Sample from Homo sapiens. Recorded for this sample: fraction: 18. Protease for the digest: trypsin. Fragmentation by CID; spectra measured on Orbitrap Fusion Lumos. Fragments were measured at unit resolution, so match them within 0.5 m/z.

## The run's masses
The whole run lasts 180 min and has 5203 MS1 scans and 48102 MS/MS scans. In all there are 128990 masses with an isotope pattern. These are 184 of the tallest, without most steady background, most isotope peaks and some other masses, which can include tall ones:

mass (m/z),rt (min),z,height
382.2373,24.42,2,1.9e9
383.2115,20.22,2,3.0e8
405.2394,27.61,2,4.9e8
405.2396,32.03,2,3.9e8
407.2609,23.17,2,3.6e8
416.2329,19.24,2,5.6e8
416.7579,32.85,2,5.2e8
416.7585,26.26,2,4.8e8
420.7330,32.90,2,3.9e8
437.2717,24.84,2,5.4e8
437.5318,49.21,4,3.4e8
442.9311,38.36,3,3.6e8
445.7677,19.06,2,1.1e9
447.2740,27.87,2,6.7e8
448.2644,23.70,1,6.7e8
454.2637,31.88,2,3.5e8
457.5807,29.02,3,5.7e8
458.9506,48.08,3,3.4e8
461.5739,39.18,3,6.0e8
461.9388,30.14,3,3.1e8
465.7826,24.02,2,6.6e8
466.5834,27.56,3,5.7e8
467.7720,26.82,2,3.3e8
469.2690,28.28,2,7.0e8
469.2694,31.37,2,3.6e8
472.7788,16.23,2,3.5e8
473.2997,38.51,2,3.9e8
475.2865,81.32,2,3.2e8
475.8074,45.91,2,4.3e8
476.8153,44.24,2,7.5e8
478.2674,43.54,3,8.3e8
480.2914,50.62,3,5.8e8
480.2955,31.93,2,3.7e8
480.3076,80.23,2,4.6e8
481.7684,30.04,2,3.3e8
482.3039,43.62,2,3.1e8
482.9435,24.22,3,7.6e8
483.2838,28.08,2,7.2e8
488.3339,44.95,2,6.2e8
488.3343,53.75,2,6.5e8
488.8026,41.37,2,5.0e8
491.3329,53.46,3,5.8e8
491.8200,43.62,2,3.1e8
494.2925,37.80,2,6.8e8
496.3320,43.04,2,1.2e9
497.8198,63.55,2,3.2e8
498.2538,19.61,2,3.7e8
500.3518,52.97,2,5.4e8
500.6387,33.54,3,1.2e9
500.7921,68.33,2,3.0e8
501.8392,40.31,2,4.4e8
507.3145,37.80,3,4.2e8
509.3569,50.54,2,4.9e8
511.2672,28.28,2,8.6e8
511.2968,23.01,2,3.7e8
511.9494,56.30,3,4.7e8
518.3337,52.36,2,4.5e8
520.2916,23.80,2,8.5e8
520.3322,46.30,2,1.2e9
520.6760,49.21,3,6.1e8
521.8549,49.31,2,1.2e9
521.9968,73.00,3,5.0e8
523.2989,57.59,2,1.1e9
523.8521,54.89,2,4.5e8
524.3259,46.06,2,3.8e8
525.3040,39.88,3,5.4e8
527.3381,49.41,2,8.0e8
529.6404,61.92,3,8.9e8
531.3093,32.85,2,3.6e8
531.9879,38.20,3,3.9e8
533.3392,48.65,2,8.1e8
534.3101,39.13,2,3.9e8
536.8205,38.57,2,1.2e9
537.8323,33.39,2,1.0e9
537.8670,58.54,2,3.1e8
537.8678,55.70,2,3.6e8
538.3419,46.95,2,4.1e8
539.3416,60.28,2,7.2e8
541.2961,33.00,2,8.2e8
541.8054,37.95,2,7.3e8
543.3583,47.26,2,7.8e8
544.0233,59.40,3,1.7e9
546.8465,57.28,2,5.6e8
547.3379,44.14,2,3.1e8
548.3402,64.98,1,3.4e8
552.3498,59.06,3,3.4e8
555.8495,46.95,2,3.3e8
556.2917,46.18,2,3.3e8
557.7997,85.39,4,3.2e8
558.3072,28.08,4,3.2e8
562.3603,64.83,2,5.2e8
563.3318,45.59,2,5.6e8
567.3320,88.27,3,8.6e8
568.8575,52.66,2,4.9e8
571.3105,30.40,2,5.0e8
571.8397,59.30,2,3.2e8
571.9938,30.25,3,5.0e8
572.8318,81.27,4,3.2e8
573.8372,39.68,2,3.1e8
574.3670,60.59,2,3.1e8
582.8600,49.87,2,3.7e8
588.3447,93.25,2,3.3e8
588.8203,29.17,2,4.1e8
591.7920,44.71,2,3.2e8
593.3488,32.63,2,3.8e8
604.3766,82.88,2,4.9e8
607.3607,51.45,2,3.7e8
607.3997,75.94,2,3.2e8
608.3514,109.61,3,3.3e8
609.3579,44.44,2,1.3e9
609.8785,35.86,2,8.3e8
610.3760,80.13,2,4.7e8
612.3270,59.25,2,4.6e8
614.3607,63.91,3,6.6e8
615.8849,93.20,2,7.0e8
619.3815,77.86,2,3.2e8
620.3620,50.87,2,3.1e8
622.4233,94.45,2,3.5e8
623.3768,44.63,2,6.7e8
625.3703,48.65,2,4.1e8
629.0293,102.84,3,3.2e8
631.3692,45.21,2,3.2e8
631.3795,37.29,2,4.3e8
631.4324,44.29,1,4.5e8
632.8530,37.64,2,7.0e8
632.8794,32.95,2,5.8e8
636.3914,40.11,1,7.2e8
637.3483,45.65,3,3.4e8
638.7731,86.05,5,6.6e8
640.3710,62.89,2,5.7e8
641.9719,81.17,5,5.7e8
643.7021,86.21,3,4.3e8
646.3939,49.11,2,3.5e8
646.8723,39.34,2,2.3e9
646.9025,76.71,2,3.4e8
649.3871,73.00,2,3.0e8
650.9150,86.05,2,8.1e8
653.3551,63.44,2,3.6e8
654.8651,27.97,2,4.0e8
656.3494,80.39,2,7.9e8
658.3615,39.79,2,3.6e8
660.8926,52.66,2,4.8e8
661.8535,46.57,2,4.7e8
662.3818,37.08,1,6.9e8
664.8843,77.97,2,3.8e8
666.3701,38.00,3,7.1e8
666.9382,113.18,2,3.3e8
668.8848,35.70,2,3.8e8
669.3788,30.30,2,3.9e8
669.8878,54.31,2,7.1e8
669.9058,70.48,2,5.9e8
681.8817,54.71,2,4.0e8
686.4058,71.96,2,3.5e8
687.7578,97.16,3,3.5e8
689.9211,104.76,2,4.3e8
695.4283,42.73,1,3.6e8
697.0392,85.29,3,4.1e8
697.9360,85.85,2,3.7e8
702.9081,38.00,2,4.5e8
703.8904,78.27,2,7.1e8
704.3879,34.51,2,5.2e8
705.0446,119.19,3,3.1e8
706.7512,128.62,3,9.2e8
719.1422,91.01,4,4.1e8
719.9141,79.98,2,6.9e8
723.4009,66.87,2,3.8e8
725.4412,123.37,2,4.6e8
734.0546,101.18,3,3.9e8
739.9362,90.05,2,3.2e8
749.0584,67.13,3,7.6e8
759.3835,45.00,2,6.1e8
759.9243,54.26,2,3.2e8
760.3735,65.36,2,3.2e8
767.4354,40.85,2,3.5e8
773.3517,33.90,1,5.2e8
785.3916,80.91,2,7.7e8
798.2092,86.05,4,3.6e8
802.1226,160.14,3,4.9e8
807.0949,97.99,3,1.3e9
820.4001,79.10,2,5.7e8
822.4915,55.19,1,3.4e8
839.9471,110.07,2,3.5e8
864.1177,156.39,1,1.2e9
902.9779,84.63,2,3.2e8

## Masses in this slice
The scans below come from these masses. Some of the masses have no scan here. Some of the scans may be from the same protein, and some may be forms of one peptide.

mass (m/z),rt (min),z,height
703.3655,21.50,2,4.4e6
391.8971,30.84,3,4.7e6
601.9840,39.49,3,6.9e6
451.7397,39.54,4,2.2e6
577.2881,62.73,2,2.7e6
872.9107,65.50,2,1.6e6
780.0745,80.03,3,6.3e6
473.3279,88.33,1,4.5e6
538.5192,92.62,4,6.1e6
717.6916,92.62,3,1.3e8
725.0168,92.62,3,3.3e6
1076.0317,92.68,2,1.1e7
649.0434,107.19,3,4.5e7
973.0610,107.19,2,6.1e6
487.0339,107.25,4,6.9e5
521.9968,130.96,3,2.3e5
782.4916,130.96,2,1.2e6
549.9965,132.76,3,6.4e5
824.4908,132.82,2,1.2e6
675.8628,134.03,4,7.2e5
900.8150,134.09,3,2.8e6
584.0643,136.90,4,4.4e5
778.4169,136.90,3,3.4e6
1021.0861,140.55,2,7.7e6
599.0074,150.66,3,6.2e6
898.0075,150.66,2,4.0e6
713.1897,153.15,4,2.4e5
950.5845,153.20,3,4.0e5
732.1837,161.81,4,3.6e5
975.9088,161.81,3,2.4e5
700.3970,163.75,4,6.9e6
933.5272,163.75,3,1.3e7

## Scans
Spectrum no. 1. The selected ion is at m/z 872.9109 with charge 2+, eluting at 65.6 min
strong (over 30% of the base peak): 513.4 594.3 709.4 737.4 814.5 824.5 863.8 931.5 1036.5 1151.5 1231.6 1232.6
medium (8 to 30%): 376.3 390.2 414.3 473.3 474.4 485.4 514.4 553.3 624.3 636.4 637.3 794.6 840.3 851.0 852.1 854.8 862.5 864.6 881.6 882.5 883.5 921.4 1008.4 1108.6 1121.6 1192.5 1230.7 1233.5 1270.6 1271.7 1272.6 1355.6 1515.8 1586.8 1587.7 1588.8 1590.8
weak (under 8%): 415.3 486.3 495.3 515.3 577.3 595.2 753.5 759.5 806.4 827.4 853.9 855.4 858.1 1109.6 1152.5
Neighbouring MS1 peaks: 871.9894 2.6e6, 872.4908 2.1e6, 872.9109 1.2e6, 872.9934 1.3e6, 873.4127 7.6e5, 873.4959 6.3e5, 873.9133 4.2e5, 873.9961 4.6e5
Best hit: (tmt)-C(cam)YALSPDDGTNFR
Chance of being right: 99%
Runners-up: -
Identified fragments:
594.3 y5
1151.5 b8
709.4 y6
824.5 b5 or y7
1036.5 b7
737.4 b4
863.8 precursor-18^2
921.4 y8
1008.4 y9
624.3 b3
1121.6 y10
1355.6 y12
553.3 b2
1192.5 y11
390.2 b1
595.2 y5 iso1
1152.5 b8 iso1
577.3 y5-17

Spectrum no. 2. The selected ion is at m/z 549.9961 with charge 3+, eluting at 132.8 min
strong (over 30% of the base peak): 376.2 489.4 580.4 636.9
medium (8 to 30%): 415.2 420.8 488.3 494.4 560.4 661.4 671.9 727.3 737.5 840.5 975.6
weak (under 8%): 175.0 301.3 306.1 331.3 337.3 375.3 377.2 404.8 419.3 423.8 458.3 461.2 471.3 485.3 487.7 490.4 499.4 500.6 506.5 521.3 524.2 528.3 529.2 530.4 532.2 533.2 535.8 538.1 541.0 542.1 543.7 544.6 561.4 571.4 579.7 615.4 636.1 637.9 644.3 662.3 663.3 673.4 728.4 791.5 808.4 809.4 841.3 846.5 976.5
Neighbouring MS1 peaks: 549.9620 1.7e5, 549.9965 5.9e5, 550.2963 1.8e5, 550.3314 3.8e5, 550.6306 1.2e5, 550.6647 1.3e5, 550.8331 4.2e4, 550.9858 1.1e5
Best hit: (tmt)-MSGDLLELALK(tmt)
Chance of being right: 99%
Runners-up: -
Identified fragments:
580.4 b9^2
636.9 b10^2
376.2 y1
489.4 y2
488.3 b7^2
975.6 b7
560.4 y3
490.4 y2 iso1
423.8 b6^2
377.2 y1 iso1
458.3 y6^2
976.5 b7 iso1
337.3 y4^2
561.4 y3 iso1
846.5 b6

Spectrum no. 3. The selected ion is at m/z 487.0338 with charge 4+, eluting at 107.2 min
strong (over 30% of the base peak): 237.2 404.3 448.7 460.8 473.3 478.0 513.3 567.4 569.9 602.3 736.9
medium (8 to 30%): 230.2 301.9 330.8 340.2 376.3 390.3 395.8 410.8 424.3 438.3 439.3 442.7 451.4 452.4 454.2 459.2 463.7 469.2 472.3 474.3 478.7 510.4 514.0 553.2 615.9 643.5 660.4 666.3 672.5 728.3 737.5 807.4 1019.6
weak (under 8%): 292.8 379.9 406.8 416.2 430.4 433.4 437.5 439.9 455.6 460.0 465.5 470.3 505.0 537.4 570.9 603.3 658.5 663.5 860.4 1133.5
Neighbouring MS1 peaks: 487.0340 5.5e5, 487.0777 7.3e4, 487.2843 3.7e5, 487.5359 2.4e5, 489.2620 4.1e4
Best hit: (tmt)-STAGNFLVNPLEPK(tmt)
Chance of being right: 99%
Runners-up: -
Identified fragments:
473.3 y2
460.8 b7^2
404.3 b6^2
237.2 y2^2
569.9 y8^2
736.9 b12^2
513.3 y7^2
602.3 y3
567.4 b9^2
510.4 b8^2
672.5 b11^2
615.9 b10^2
463.7 y6^2
474.3 y2 iso1
376.3 y1
660.4 b5
390.3 a2
807.4 b6
1019.6 b8
643.5 y9^2
301.9 y3^2
1133.5 b9
663.5 b11-18^2
603.3 y3 iso1
406.8 y5^2

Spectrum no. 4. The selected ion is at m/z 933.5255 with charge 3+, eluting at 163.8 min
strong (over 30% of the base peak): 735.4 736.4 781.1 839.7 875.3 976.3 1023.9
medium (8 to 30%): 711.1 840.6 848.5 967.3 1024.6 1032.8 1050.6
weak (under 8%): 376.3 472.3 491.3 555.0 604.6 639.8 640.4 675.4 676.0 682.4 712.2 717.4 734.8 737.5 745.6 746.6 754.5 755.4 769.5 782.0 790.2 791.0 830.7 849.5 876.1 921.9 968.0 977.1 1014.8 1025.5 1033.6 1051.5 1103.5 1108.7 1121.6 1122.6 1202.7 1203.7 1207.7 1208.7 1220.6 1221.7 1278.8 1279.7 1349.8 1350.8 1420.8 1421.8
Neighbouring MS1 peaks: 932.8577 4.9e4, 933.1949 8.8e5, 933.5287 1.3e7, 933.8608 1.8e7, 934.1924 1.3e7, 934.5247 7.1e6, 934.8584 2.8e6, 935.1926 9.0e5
Best hit: (tmt)-IEPLSPELVAAASAVADSLPFDK(tmt)
Chance of being right: 99%
Runners-up: -
Identified fragments:
735.4 y4
1023.9 b19-18^2
839.7 b15^2
875.3 b16^2
781.1 b14-18^2
736.4 y4 iso1
976.3 b18^2
1032.8 b19^2
711.1 b12^2
848.5 y5
967.3 y17^2 or b18-18^2
1050.6 y7
745.6 b13-18^2
675.4 b11^2
790.2 b14^2
1121.6 y8
754.5 b13^2
849.5 y5 iso1
1051.5 y7 iso1
1220.6 y9
1207.7 b9
769.5 b5
1103.5 y8-18
1122.6 y8 iso1
717.4 y4-18
376.3 y1
1221.7 y9 iso1
472.3 b2
1349.8 b11
1420.8 b12
1208.7 b9 iso1
1421.8 b12 iso1
1350.8 b11 iso1

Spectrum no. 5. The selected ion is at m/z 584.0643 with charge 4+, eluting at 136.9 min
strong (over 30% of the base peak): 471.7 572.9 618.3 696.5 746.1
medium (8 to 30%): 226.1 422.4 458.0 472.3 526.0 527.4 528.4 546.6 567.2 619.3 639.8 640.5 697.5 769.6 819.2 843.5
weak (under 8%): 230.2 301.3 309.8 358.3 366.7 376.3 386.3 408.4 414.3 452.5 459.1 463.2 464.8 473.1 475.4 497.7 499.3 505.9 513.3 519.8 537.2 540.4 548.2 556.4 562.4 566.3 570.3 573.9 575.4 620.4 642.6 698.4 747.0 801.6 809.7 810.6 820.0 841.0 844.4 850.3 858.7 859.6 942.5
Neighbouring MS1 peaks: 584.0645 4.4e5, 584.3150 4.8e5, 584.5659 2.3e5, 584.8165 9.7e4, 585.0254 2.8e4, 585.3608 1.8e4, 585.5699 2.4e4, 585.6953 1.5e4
Best hit: (tmt)-DIC(cam)PQVLDLFHFQDK(tmt)
Chance of being right: 99%
Runners-up: -
Identified fragments:
696.5 y9^2
572.9 y12^3
471.7 b6^2
618.3 b3
746.1 y10^2
422.4 b5^2
639.8 y8^2
526.0 y6^2
528.4 b7^2
843.5 b5
844.4 b5 iso1
942.5 b6
376.3 y1

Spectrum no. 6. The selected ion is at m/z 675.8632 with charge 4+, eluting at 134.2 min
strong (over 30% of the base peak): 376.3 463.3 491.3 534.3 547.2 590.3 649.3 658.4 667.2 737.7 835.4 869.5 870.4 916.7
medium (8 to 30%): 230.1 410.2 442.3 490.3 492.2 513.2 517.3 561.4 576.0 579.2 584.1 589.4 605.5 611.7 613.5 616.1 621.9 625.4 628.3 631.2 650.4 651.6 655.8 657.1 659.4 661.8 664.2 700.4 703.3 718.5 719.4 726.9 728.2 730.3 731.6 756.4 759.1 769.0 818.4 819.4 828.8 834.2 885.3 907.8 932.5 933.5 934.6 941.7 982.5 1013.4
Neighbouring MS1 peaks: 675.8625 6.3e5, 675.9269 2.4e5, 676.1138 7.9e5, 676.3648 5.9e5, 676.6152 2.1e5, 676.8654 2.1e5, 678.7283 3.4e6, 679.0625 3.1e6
Best hit: (tmt)-YSEFLPSMQSAQGLITQVDK(tmt)
Chance of being right: 99%
Runners-up: -
Identified fragments:
491.3 y2
869.5 b5
916.7 y15^2
376.3 y1
590.3 y3
870.4 b5 iso1
941.7 b15^2
726.9 b11-18^2
756.4 b4
718.5 y4
700.4 b10^2 or y4-18
492.2 y2 iso1
759.1 y12^2
651.6 y10^2
616.1 y9^2
410.2 y5^2
932.5 y6 or b15-18^2

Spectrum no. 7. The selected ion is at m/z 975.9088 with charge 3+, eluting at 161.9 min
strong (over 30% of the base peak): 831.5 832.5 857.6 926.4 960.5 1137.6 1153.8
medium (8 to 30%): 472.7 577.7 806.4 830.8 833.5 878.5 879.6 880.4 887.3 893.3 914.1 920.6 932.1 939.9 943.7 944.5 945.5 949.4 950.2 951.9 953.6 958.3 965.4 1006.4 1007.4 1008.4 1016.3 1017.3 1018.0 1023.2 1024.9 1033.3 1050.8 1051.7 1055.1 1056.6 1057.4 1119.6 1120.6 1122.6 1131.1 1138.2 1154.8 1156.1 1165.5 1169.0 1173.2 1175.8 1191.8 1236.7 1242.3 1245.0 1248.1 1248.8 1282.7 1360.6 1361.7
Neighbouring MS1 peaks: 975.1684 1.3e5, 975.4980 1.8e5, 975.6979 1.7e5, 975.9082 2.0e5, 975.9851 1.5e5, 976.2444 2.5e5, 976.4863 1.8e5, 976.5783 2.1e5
Best hit: (tmt)-VSVTFDPFC(cam)YLTLPLPLK(tmt)K(tmt)
Chance of being right: 90%
Runners-up: -
Identified fragments:
926.4 b14-18^2
1153.8 y6
1154.8 y6 iso1
878.5 b6
1024.9 y13^2
887.3 b13^2
879.6 b6 iso1
943.7 y4
1248.8 y7-18
1122.6 b8
1282.7 b9
1056.6 y5

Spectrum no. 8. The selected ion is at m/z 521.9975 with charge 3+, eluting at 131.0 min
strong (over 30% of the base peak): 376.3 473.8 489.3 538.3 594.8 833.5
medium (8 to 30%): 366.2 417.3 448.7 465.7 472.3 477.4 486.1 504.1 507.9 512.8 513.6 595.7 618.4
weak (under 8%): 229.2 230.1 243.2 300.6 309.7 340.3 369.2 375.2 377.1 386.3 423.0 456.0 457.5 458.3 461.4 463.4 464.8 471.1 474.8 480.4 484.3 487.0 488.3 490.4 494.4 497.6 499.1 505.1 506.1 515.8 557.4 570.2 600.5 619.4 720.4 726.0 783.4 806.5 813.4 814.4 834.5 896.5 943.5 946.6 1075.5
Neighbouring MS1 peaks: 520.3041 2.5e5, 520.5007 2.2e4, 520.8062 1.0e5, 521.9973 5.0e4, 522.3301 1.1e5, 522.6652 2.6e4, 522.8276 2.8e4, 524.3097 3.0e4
Best hit: (tmt)-VEVYLLELK(tmt)
Chance of being right: 99%
Runners-up: -
Identified fragments:
594.8 b8^2
538.3 b7^2
376.3 y1
473.8 b6^2
489.3 y2
833.5 b5
618.4 y3
504.1 y6^2
417.3 b5^2
472.3 y2-17
366.2 y4^2
720.4 b4
377.1 y1 iso1
946.6 b6
490.4 y2 iso1
309.7 y3^2
557.4 b3
834.5 b5 iso1
600.5 y3-18
619.4 y3 iso1

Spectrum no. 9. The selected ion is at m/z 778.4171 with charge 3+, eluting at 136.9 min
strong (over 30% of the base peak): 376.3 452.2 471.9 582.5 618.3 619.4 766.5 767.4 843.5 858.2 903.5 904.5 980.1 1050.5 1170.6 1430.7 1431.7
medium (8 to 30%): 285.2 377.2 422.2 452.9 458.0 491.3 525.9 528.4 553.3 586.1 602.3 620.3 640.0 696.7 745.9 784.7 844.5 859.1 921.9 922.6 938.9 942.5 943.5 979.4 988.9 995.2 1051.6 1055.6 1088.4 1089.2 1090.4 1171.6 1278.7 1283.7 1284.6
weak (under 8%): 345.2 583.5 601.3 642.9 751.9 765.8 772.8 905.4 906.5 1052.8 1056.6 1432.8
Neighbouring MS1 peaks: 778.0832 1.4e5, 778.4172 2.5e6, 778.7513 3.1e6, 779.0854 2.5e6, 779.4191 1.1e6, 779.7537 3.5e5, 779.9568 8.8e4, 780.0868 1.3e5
Same neutral mass as scan 5, at another charge and at about the same time. Shared peaks include scan 5's b6, b6^2, b7^2, y1, y6^2, y8^2, y9^2 and y10^2.
Best hit: (tmt)-DIC(cam)PQVLDLFHFQDK(tmt)
Chance of being right: 99%
Runners-up: -
Identified fragments:
766.5 y4
619.4 y3
903.5 y5
618.3 b3
858.2 b12^2
1170.6 b8
471.9 b6^2
376.3 y1
452.2 y5^2
582.5 y7^2
767.4 y4 iso1
843.5 b5
1430.7 b10
904.5 y5 iso1
1431.7 b10 iso1
1050.5 y6
1171.6 b8 iso1
979.4 b14^2
844.5 b5 iso1
942.5 b6
422.2 b5^2
784.7 b11^2
491.3 y2
1283.7 b9
620.3 y3 iso1
1284.6 b9 iso1
696.7 y9^2
528.4 b7^2
602.3 y3-17
525.9 y6^2
995.2 y14^2
921.9 b13^2
640.0 y8^2
1051.6 y6 iso1
586.1 b8^2
1055.6 b7
377.2 y1 iso1
745.9 y10^2
943.5 b6 iso1
938.9 y13^2
1278.7 y8
1056.6 b7 iso1
601.3 y3-18
345.2 b1

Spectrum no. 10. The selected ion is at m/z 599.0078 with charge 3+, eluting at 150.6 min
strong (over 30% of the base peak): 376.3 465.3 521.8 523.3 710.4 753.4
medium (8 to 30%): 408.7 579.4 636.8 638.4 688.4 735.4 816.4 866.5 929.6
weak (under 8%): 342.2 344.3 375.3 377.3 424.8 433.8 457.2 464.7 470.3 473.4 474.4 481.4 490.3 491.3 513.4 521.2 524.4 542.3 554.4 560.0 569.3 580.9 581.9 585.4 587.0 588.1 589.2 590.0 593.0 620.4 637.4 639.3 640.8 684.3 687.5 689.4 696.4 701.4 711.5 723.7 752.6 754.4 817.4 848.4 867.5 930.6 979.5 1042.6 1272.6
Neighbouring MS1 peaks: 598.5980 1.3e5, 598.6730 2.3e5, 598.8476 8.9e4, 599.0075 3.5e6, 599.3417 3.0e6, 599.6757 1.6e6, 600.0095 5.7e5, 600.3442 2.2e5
Best hit: (tmt)-EMVVQLLDDFK(tmt)
Chance of being right: 99%
Runners-up: -
Identified fragments:
521.8 b7^2
465.3 b6^2
753.4 y4
710.4 b10^2
376.3 y1
523.3 y2
816.4 b5
929.6 b6
636.8 b9^2
638.4 y3
579.4 b8^2
735.4 y4-18
688.4 b4
866.5 y5
408.7 b5^2
589.2 b3
754.4 y4 iso1
433.8 y5^2
817.4 b5 iso1
848.4 y5-18
1272.6 b9
930.6 b6 iso1
554.4 y7^2
524.4 y2 iso1
424.8 y5-18^2
639.3 y3 iso1
1042.6 b7
979.5 y6
867.5 y5 iso1
689.4 b4 iso1

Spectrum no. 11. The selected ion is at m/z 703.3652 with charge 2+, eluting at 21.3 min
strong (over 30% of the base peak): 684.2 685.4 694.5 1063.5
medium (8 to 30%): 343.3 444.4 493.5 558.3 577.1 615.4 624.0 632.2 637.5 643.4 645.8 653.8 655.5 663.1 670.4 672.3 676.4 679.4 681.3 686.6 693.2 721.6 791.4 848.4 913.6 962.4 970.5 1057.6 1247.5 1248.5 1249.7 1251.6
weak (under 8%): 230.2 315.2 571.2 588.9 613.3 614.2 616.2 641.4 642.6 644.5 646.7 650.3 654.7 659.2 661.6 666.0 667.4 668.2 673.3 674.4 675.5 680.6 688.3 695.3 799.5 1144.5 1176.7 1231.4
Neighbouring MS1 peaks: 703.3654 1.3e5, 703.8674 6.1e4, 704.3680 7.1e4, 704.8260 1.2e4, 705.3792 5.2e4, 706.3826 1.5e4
Best hit: (tmt)-LTNGPSNGSSSR
Chance of being right: 99%
Runners-up: -
Identified fragments:
694.5 precursor-18^2
1063.5 y11
676.4 y7-18
615.4 b4
791.4 y8
558.3 b3
962.4 y10
848.4 y9
1057.6 b9
913.6 b7
343.3 b1
970.5 b8
444.4 b2
493.5 y5
1144.5 b10
799.5 b6
315.2 a1

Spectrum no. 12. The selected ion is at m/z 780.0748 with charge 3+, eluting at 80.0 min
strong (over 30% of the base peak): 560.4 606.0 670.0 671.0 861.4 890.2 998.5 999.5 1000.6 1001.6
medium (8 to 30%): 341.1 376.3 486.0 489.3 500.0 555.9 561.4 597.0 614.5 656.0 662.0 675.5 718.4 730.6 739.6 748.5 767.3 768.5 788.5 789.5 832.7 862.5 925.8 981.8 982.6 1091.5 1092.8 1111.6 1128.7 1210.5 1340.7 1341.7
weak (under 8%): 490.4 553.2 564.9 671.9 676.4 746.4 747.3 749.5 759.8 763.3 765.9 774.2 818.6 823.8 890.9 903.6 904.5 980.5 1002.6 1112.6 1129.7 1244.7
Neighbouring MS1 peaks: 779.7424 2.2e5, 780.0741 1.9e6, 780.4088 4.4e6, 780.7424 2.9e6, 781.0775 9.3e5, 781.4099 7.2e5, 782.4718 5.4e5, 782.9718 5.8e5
Best hit: (tmt)-MNGTLDHPDQPDLDAIK(tmt)
Chance of being right: 99%
Runners-up: -
Identified fragments:
670.0 b10^2
1000.6 y7
606.0 b9^2
998.5 b7
861.4 b6
890.2 b14^2
1001.6 y7 iso1
999.5 b7 iso1
560.4 y3
376.3 y1
675.5 y4
500.0 b7^2
788.5 y5
862.5 b6 iso1
925.8 b15^2
489.3 y2
561.4 y3 iso1
555.9 y8-18^2
767.3 b12-17^2 or b12-18^2
739.6 y11^2
1128.7 y8
718.4 b11^2 or a5
832.7 b13^2
662.0 y10-18^2
1210.5 b9
1340.7 y10
789.5 y5 iso1
981.8 b16^2
597.0 b9-18^2 or y14-18^3
730.6 y11-18^2
1129.7 y8 iso1
676.4 y4 iso1
490.4 y2 iso1
774.2 precursor-18^3
746.4 b5
903.6 y6
564.9 y8^2

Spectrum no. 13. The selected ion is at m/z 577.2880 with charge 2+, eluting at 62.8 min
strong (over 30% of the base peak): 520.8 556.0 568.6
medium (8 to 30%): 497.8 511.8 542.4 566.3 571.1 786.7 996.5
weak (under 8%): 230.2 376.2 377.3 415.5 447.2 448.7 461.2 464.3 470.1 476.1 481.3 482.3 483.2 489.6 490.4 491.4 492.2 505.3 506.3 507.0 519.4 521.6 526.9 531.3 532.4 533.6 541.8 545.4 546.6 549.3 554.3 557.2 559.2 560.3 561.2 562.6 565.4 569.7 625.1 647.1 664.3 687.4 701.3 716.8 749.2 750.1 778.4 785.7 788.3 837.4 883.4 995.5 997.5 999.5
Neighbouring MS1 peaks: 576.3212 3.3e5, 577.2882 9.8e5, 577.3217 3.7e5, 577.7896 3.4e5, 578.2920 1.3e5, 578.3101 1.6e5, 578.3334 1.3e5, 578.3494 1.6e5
Best hit: unidentified

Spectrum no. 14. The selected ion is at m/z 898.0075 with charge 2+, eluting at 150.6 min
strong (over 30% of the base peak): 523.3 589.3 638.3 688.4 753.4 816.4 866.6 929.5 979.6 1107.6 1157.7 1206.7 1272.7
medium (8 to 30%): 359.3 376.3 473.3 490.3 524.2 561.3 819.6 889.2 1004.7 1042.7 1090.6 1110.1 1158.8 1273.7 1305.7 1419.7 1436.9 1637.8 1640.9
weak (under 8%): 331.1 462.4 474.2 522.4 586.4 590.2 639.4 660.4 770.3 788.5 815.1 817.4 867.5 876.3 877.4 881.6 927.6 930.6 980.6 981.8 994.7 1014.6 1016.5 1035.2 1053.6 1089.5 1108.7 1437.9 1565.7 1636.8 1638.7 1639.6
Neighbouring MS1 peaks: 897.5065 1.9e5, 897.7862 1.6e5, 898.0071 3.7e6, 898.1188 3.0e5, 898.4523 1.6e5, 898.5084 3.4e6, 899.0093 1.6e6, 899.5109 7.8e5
Same neutral mass as scan 10, in a different charge state and at about the same time. Recurring here: that scan's b7, b9, y1, y2, y3, y4, y5 and y6.
Best hit: (tmt)-EMVVQLLDDFK(tmt)
Chance of being right: 99%
Runners-up: -
Identified fragments:
523.3 y2
1272.7 b9
1206.7 y8
1157.7 b8
638.3 y3
816.4 b5
589.3 b3
688.4 b4
929.5 b6
866.6 y5
979.6 y6
1107.6 y7
753.4 y4
1042.7 b7
490.3 b2
1090.6 y7-17
889.2 precursor-18^2
1436.9 y10
473.3 b2-17
1305.7 y9
376.3 y1
359.3 b1
1419.7 b10
1158.8 b8 iso1
1273.7 b9 iso1
561.3 a3
524.2 y2 iso1
867.5 y5 iso1
660.4 a4
331.1 a1
639.4 y3 iso1
788.5 a5
980.6 y6 iso1
930.6 b6 iso1
462.4 a2
1437.9 y10 iso1
1108.7 y7 iso1
817.4 b5 iso1
590.2 b3 iso1
474.2 b2-17 iso1
1014.6 a7

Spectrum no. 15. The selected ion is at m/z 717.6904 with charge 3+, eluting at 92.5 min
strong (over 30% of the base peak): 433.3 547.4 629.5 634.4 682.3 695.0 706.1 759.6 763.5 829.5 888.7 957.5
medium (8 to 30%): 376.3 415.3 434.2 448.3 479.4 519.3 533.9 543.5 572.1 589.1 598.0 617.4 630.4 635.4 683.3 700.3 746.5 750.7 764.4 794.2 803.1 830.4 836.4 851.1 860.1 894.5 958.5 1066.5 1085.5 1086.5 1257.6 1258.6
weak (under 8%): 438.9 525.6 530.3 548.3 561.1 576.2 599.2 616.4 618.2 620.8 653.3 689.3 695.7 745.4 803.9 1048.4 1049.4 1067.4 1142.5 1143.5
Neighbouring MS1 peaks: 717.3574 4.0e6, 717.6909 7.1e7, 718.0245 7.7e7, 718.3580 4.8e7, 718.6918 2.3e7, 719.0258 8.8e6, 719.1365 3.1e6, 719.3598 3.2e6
Best hit: (tmt)-FAAYFQQGDMESNGK(tmt)
Chance of being right: 99%
Runners-up: -
Identified fragments:
629.5 b9^2
634.4 y4
759.6 b11^2
433.3 y2
695.0 b10^2
682.3 b4
957.5 b6
547.4 y3
888.7 b14^2
829.5 b5
763.5 y5
617.4 y4-17
1085.5 b7
803.1 b12^2
543.5 b7^2
958.5 b6 iso1
683.3 b4 iso1
1257.6 b9
415.3 y2-18 or b5^2
635.4 y4 iso1
572.1 b8^2
1086.5 b7 iso1
598.0 y9^2
519.3 b3
1258.6 b9 iso1
746.5 y5-17
376.3 y1
830.4 b5 iso1
434.2 y2 iso1
860.1 b13^2
533.9 y8^2
764.4 y5 iso1
1066.5 y8
894.5 y6
479.4 b6^2
448.3 b2
616.4 y4-18
548.3 y3 iso1
530.3 y3-17
745.4 y5-18
1067.4 y8 iso1
618.2 y4-17 iso1
1048.4 y8-18
1142.5 b8

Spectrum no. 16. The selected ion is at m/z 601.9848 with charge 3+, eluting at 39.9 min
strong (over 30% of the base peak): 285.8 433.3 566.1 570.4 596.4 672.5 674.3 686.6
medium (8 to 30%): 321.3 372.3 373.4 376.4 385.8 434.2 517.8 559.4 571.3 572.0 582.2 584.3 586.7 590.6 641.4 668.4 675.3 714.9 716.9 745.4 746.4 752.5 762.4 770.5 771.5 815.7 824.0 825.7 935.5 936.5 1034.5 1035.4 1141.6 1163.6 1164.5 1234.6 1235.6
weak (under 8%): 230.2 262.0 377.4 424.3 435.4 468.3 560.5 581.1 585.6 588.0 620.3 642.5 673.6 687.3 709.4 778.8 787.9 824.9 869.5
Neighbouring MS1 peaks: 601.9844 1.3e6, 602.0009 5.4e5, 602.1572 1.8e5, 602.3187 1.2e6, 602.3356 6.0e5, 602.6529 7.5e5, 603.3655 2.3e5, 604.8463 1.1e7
Best hit: (tmt)-ASNGDAW(kyn)VEAHGK(tmt)
Chance of being right: 90%
Runners-up: -
Identified fragments:
433.3 y2
686.6 b11^2
566.1 y8^2
570.4 y3
596.4 precursor-18^3
285.8 y3^2
674.3 b5
745.4 b6
770.5 y5
935.5 b7
641.4 y4
571.3 y3 iso1
1234.6 b10
434.2 y2 iso1
559.4 b4
321.3 y4^2
752.5 y12^2
771.5 y5 iso1
1163.6 b9
385.8 y5^2
376.4 y1
582.2 b9^2
675.3 b5 iso1
746.4 b6 iso1
1235.6 b10 iso1
936.5 b7 iso1
1164.5 b9 iso1
517.8 b8^2
714.9 b12^2
1034.5 b8
642.5 y4 iso1
869.5 y6
560.5 b4 iso1
468.3 b7^2

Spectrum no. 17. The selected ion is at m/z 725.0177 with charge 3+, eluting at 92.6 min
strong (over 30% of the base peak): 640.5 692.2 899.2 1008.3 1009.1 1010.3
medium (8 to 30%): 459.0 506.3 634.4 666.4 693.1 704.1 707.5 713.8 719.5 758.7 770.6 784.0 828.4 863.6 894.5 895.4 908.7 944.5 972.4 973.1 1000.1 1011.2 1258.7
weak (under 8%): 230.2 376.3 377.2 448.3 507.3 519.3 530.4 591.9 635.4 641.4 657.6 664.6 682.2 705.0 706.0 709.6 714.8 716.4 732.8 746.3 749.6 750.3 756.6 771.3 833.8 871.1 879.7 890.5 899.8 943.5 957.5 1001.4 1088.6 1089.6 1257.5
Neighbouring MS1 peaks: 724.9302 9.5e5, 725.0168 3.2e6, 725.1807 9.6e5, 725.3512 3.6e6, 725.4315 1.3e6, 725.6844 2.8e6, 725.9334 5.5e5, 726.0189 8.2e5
Best hit: (tmt)-FAAYFQQGDMESNGK(tmt) and a sodium ion in place of a proton (+21.982 Da), position not fixed by the fragments
Chance of being right: 40%
Runners-up: something else (60%)
Identified fragments:
899.2 y14^2
459.0 y6^2
770.6 b11^2
719.5 precursor-18^3
863.6 y13^2
634.4 y4
746.3 y11^2
682.2 b4
448.3 b2
377.2 b1
376.3 y1
957.5 b6
1088.6 y8
530.4 y3-17
871.1 b13^2
1257.5 b9
519.3 b3

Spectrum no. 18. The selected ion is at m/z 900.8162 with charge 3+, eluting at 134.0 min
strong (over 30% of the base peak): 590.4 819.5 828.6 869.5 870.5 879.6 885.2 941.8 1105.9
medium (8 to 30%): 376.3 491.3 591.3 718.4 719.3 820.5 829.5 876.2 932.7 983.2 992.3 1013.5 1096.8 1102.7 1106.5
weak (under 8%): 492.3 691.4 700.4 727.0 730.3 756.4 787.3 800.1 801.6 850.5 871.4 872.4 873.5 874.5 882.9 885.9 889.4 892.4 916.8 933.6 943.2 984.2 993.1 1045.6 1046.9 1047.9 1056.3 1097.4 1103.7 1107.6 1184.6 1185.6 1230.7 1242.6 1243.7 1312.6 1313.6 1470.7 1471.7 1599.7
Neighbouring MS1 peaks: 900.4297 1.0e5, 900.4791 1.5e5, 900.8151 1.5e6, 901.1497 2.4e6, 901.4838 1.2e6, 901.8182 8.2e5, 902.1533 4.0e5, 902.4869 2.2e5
The same neutral mass as scan 6, in a different charge state and at about the same time. Recurring here: scan 6's b4, b5, b15^2, y1, y2, y3, y4 and y15^2.
Best hit: (tmt)-YSEFLPSMQSAQGLITQVDK(tmt)
Chance of being right: 99%
Runners-up: -
Identified fragments:
1105.9 b18^2
869.5 b5
819.5 y5
828.6 b13^2
941.8 b15^2
885.2 b14^2
590.4 y3
870.5 b5 iso1
491.3 y2
992.3 b16^2
932.7 y6
718.4 y4
820.5 y5 iso1
1102.7 y8
983.2 b16-18^2
376.3 y1
719.3 y4 iso1
1096.8 b18-18^2
876.2 b14-18^2
727.0 b11-18^2
916.8 y15^2
756.4 b4
1184.6 b8
933.6 y6 iso1
1312.6 b9
1230.7 y9
492.3 y2 iso1
800.1 b12^2
1313.6 b9 iso1
1470.7 b11
1185.6 b8 iso1
1103.7 y8 iso1
691.4 b10-18^2
1045.6 y7

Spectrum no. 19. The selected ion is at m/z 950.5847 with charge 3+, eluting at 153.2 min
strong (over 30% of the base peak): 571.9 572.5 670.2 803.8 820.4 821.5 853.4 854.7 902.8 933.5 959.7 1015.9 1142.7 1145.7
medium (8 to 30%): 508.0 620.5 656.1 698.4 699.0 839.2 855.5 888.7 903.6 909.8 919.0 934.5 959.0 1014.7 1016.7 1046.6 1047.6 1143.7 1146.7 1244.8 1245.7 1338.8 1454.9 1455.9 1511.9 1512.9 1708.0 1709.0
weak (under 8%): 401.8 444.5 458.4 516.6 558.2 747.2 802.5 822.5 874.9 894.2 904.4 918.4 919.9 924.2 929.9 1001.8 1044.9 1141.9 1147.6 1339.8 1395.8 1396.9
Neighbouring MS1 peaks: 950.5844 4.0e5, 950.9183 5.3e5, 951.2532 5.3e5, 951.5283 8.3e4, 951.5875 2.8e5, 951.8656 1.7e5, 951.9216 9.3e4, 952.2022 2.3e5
Best hit: (tmt)-K(tmt)SQLVQPVGPLVVLLPLAGGYSR
Chance of being right: 99%
Runners-up: -
Identified fragments:
820.4 y8
902.8 b13^2
853.4 b12^2
1015.9 b15^2
670.2 b8^2
571.9 b6^2
1142.7 b6
854.7 y17^2
803.8 b11^2
821.5 y8 iso1
933.5 y9
1145.7 y11
1046.6 y10
698.4 b9^2
1143.7 b6 iso1
959.0 b14^2 or y19-18^2
1047.6 y10 iso1
1146.7 y11 iso1
1014.7 b5
934.5 y9 iso1
508.0 b5^2
1512.9 y15 iso1
1511.9 y15
1454.9 y14
1244.8 y12
1338.8 b8
909.8 y18-18^2
1708.0 y17
1245.7 y12 iso1
919.0 y18^2
620.5 b7^2
1395.8 b9
802.5 b3
747.2 b10^2
401.8 b3^2
1396.9 b9 iso1

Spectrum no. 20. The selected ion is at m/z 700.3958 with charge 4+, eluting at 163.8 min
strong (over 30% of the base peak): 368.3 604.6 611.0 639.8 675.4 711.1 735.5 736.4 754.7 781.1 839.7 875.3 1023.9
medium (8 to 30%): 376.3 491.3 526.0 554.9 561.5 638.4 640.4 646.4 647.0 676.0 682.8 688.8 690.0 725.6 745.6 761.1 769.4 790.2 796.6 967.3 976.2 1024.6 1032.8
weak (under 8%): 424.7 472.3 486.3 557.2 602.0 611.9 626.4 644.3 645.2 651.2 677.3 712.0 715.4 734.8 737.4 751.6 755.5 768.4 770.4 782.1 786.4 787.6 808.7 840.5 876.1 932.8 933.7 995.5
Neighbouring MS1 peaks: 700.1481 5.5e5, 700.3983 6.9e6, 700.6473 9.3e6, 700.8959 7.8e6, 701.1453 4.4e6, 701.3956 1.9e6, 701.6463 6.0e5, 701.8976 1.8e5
The same neutral mass as scan 4, in a different charge state and at about the same time. The peaks in common include that scan's b13^2, b14^2, b15^2, b16^2, b18^2, b19^2, y1 and y4.
Best hit: (tmt)-IEPLSPELVAAASAVADSLPFDK(tmt)
Chance of being right: 99%
Runners-up: -
Identified fragments:
735.5 y4
368.3 y4^2
781.1 b14-18^2
1023.9 b19-18^2
839.7 b15^2
875.3 b16^2
754.7 b13^2
611.0 y9^2
711.1 b12^2
675.4 b11^2
736.4 y4 iso1
976.2 b18^2
554.9 b8^2
646.4 y10^2
690.0 y11^2
1032.8 b19^2
761.1 y13^2
796.6 y14^2
725.6 y12^2
561.5 y8^2
526.0 y7^2
491.3 y2
769.4 b5
967.3 y17^2 or b18-18^2
638.4 y3
376.3 y1
790.2 b14^2
745.6 b13-18^2
770.4 b5 iso1
995.5 b7
472.3 b2

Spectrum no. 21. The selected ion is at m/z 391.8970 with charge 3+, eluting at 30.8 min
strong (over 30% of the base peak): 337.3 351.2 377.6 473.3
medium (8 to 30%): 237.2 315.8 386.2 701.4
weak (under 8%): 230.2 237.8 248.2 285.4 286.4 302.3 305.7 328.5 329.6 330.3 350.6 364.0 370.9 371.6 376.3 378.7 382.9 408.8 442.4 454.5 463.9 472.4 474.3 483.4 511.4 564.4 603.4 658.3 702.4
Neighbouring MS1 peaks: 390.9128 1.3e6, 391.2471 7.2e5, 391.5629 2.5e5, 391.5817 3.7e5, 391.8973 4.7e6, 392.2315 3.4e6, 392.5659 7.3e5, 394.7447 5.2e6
Best hit: unknown

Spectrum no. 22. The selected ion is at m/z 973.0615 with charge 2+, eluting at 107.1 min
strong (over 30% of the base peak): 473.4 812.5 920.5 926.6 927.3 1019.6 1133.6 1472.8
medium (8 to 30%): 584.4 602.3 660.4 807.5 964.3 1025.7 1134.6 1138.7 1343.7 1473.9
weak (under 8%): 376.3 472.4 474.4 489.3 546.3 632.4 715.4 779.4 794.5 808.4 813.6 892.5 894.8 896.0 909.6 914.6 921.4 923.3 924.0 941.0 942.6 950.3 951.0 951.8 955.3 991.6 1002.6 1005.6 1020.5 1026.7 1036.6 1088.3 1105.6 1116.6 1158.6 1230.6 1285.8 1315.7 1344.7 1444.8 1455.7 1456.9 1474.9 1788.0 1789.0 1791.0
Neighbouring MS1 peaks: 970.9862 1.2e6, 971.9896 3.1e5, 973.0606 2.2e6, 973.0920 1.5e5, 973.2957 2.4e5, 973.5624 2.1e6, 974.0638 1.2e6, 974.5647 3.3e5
Same neutral mass as scan 3, at another charge and at about the same time. Recurring here: scan 3's b5, b6, b8, b9, y1, y2 and y3.
Best hit: (tmt)-STAGNFLVNPLEPK(tmt)
Chance of being right: 99%
Runners-up: -
Identified fragments:
473.4 y2
1472.8 b12
1133.6 b9
1019.6 b8
812.5 y5
926.6 y6
920.5 b7
807.5 b6
964.3 precursor-18^2
1134.6 b9 iso1
1343.7 b11
1025.7 y7
1473.9 b12 iso1
1138.7 y8
660.4 b5
602.3 y3
584.4 y3-18
376.3 y1
1456.9 y11
1020.5 b8 iso1
1285.8 y9
1455.7 b12-17
794.5 y5-18
1444.8 a12
921.4 b7 iso1
813.6 y5 iso1
892.5 a7
1230.6 b10
779.4 a6
474.4 y2 iso1
489.3 b3
1116.6 b9-17
909.6 y6-17
546.3 b4
991.6 a8
808.4 b6 iso1
1344.7 b11 iso1
715.4 y4
1002.6 b8-17
632.4 a5
1026.7 y7 iso1

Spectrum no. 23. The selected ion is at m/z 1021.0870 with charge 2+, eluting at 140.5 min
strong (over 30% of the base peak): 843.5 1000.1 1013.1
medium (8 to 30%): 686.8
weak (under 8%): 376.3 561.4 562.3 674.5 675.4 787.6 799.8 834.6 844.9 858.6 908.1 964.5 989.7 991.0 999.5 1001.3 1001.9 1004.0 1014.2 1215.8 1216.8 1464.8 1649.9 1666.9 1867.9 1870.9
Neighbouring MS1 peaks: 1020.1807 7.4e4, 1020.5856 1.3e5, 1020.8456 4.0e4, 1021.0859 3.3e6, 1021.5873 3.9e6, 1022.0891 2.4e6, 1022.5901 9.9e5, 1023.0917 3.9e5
Best hit: (tmt)-GSGK(tmt)RPAAAAAAGSASPR
Chance of being right: 60%
Runners-up: something else (40%)
Identified fragments:
1013.1 precursor-17^2
834.6 y16^2

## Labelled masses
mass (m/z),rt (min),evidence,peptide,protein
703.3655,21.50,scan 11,(tmt)-LTNGPSNGSSSR,WTAP
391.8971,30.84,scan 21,no label,-
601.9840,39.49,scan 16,(tmt)-ASNGDAW(kyn)VEAHGK(tmt),HSPA9
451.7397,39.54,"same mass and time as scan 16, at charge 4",(tmt)-ASNGDAW(kyn)VEAHGK(tmt),HSPA9
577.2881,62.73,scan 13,no label,-
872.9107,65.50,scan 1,(tmt)-C(cam)YALSPDDGTNFR,OGT
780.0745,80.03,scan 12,(tmt)-MNGTLDHPDQPDLDAIK(tmt),CELF1
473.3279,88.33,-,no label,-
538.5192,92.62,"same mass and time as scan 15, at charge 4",(tmt)-FAAYFQQGDMESNGK(tmt),GPI
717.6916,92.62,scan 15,(tmt)-FAAYFQQGDMESNGK(tmt),GPI
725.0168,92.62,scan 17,"(tmt)-FAAYFQQGDMESNGK(tmt) plus a sodium ion in place of a proton (+21.982 Da), site not determined (only a guess)","GPI, if the peptide is right"
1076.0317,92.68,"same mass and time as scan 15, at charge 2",(tmt)-FAAYFQQGDMESNGK(tmt),GPI
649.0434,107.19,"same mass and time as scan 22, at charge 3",(tmt)-STAGNFLVNPLEPK(tmt),SRPK1
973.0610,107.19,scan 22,(tmt)-STAGNFLVNPLEPK(tmt),SRPK1
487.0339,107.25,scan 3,(tmt)-STAGNFLVNPLEPK(tmt),SRPK1
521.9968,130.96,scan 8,(tmt)-VEVYLLELK(tmt),USP4
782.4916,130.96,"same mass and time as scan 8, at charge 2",(tmt)-VEVYLLELK(tmt),USP4
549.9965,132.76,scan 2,(tmt)-MSGDLLELALK(tmt),PCSK9
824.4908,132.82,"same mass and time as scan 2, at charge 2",(tmt)-MSGDLLELALK(tmt),PCSK9
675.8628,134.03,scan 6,(tmt)-YSEFLPSMQSAQGLITQVDK(tmt),ZW10
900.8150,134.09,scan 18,(tmt)-YSEFLPSMQSAQGLITQVDK(tmt),ZW10
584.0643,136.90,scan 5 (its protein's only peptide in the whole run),(tmt)-DIC(cam)PQVLDLFHFQDK(tmt),TANGO6 (rests on one peptide)
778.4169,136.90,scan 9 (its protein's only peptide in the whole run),(tmt)-DIC(cam)PQVLDLFHFQDK(tmt),TANGO6 (rests on one peptide)
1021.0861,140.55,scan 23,(tmt)-GSGK(tmt)RPAAAAAAGSASPR (uncertain),"WRNIP1, if the peptide is right"
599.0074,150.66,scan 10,(tmt)-EMVVQLLDDFK(tmt),SRPK1
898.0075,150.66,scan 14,(tmt)-EMVVQLLDDFK(tmt),SRPK1
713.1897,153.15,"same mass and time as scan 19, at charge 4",(tmt)-K(tmt)SQLVQPVGPLVVLLPLAGGYSR,PCSK9
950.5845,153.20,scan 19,(tmt)-K(tmt)SQLVQPVGPLVVLLPLAGGYSR,PCSK9
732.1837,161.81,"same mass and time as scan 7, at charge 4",(tmt)-VSVTFDPFC(cam)YLTLPLPLK(tmt)K(tmt),USP4
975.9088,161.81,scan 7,(tmt)-VSVTFDPFC(cam)YLTLPLPLK(tmt)K(tmt),USP4
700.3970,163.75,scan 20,(tmt)-IEPLSPELVAAASAVADSLPFDK(tmt),MRPS31
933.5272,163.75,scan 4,(tmt)-IEPLSPELVAAASAVADSLPFDK(tmt),MRPS31

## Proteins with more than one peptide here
- Scans 2 and 19: 2 peptides of Proprotein convertase subtilisin/kexin type 9 (PCSK9, Q8NBP7). These scans cover residues 126-136 and 273-295 of its 692 residues.
- Scans 3, 10, 14 and 22: 2 peptides of SRSF protein kinase 1 (SRPK1, Q96SB4). These scans cover residues 142-152 and 473-486 of its 655 residues.
- Scans 7 and 8: 2 peptides of Ubiquitin carboxyl-terminal hydrolase 4 (USP4, Q13107). These scans cover residues 133-141 and 467-485 of its 963 residues.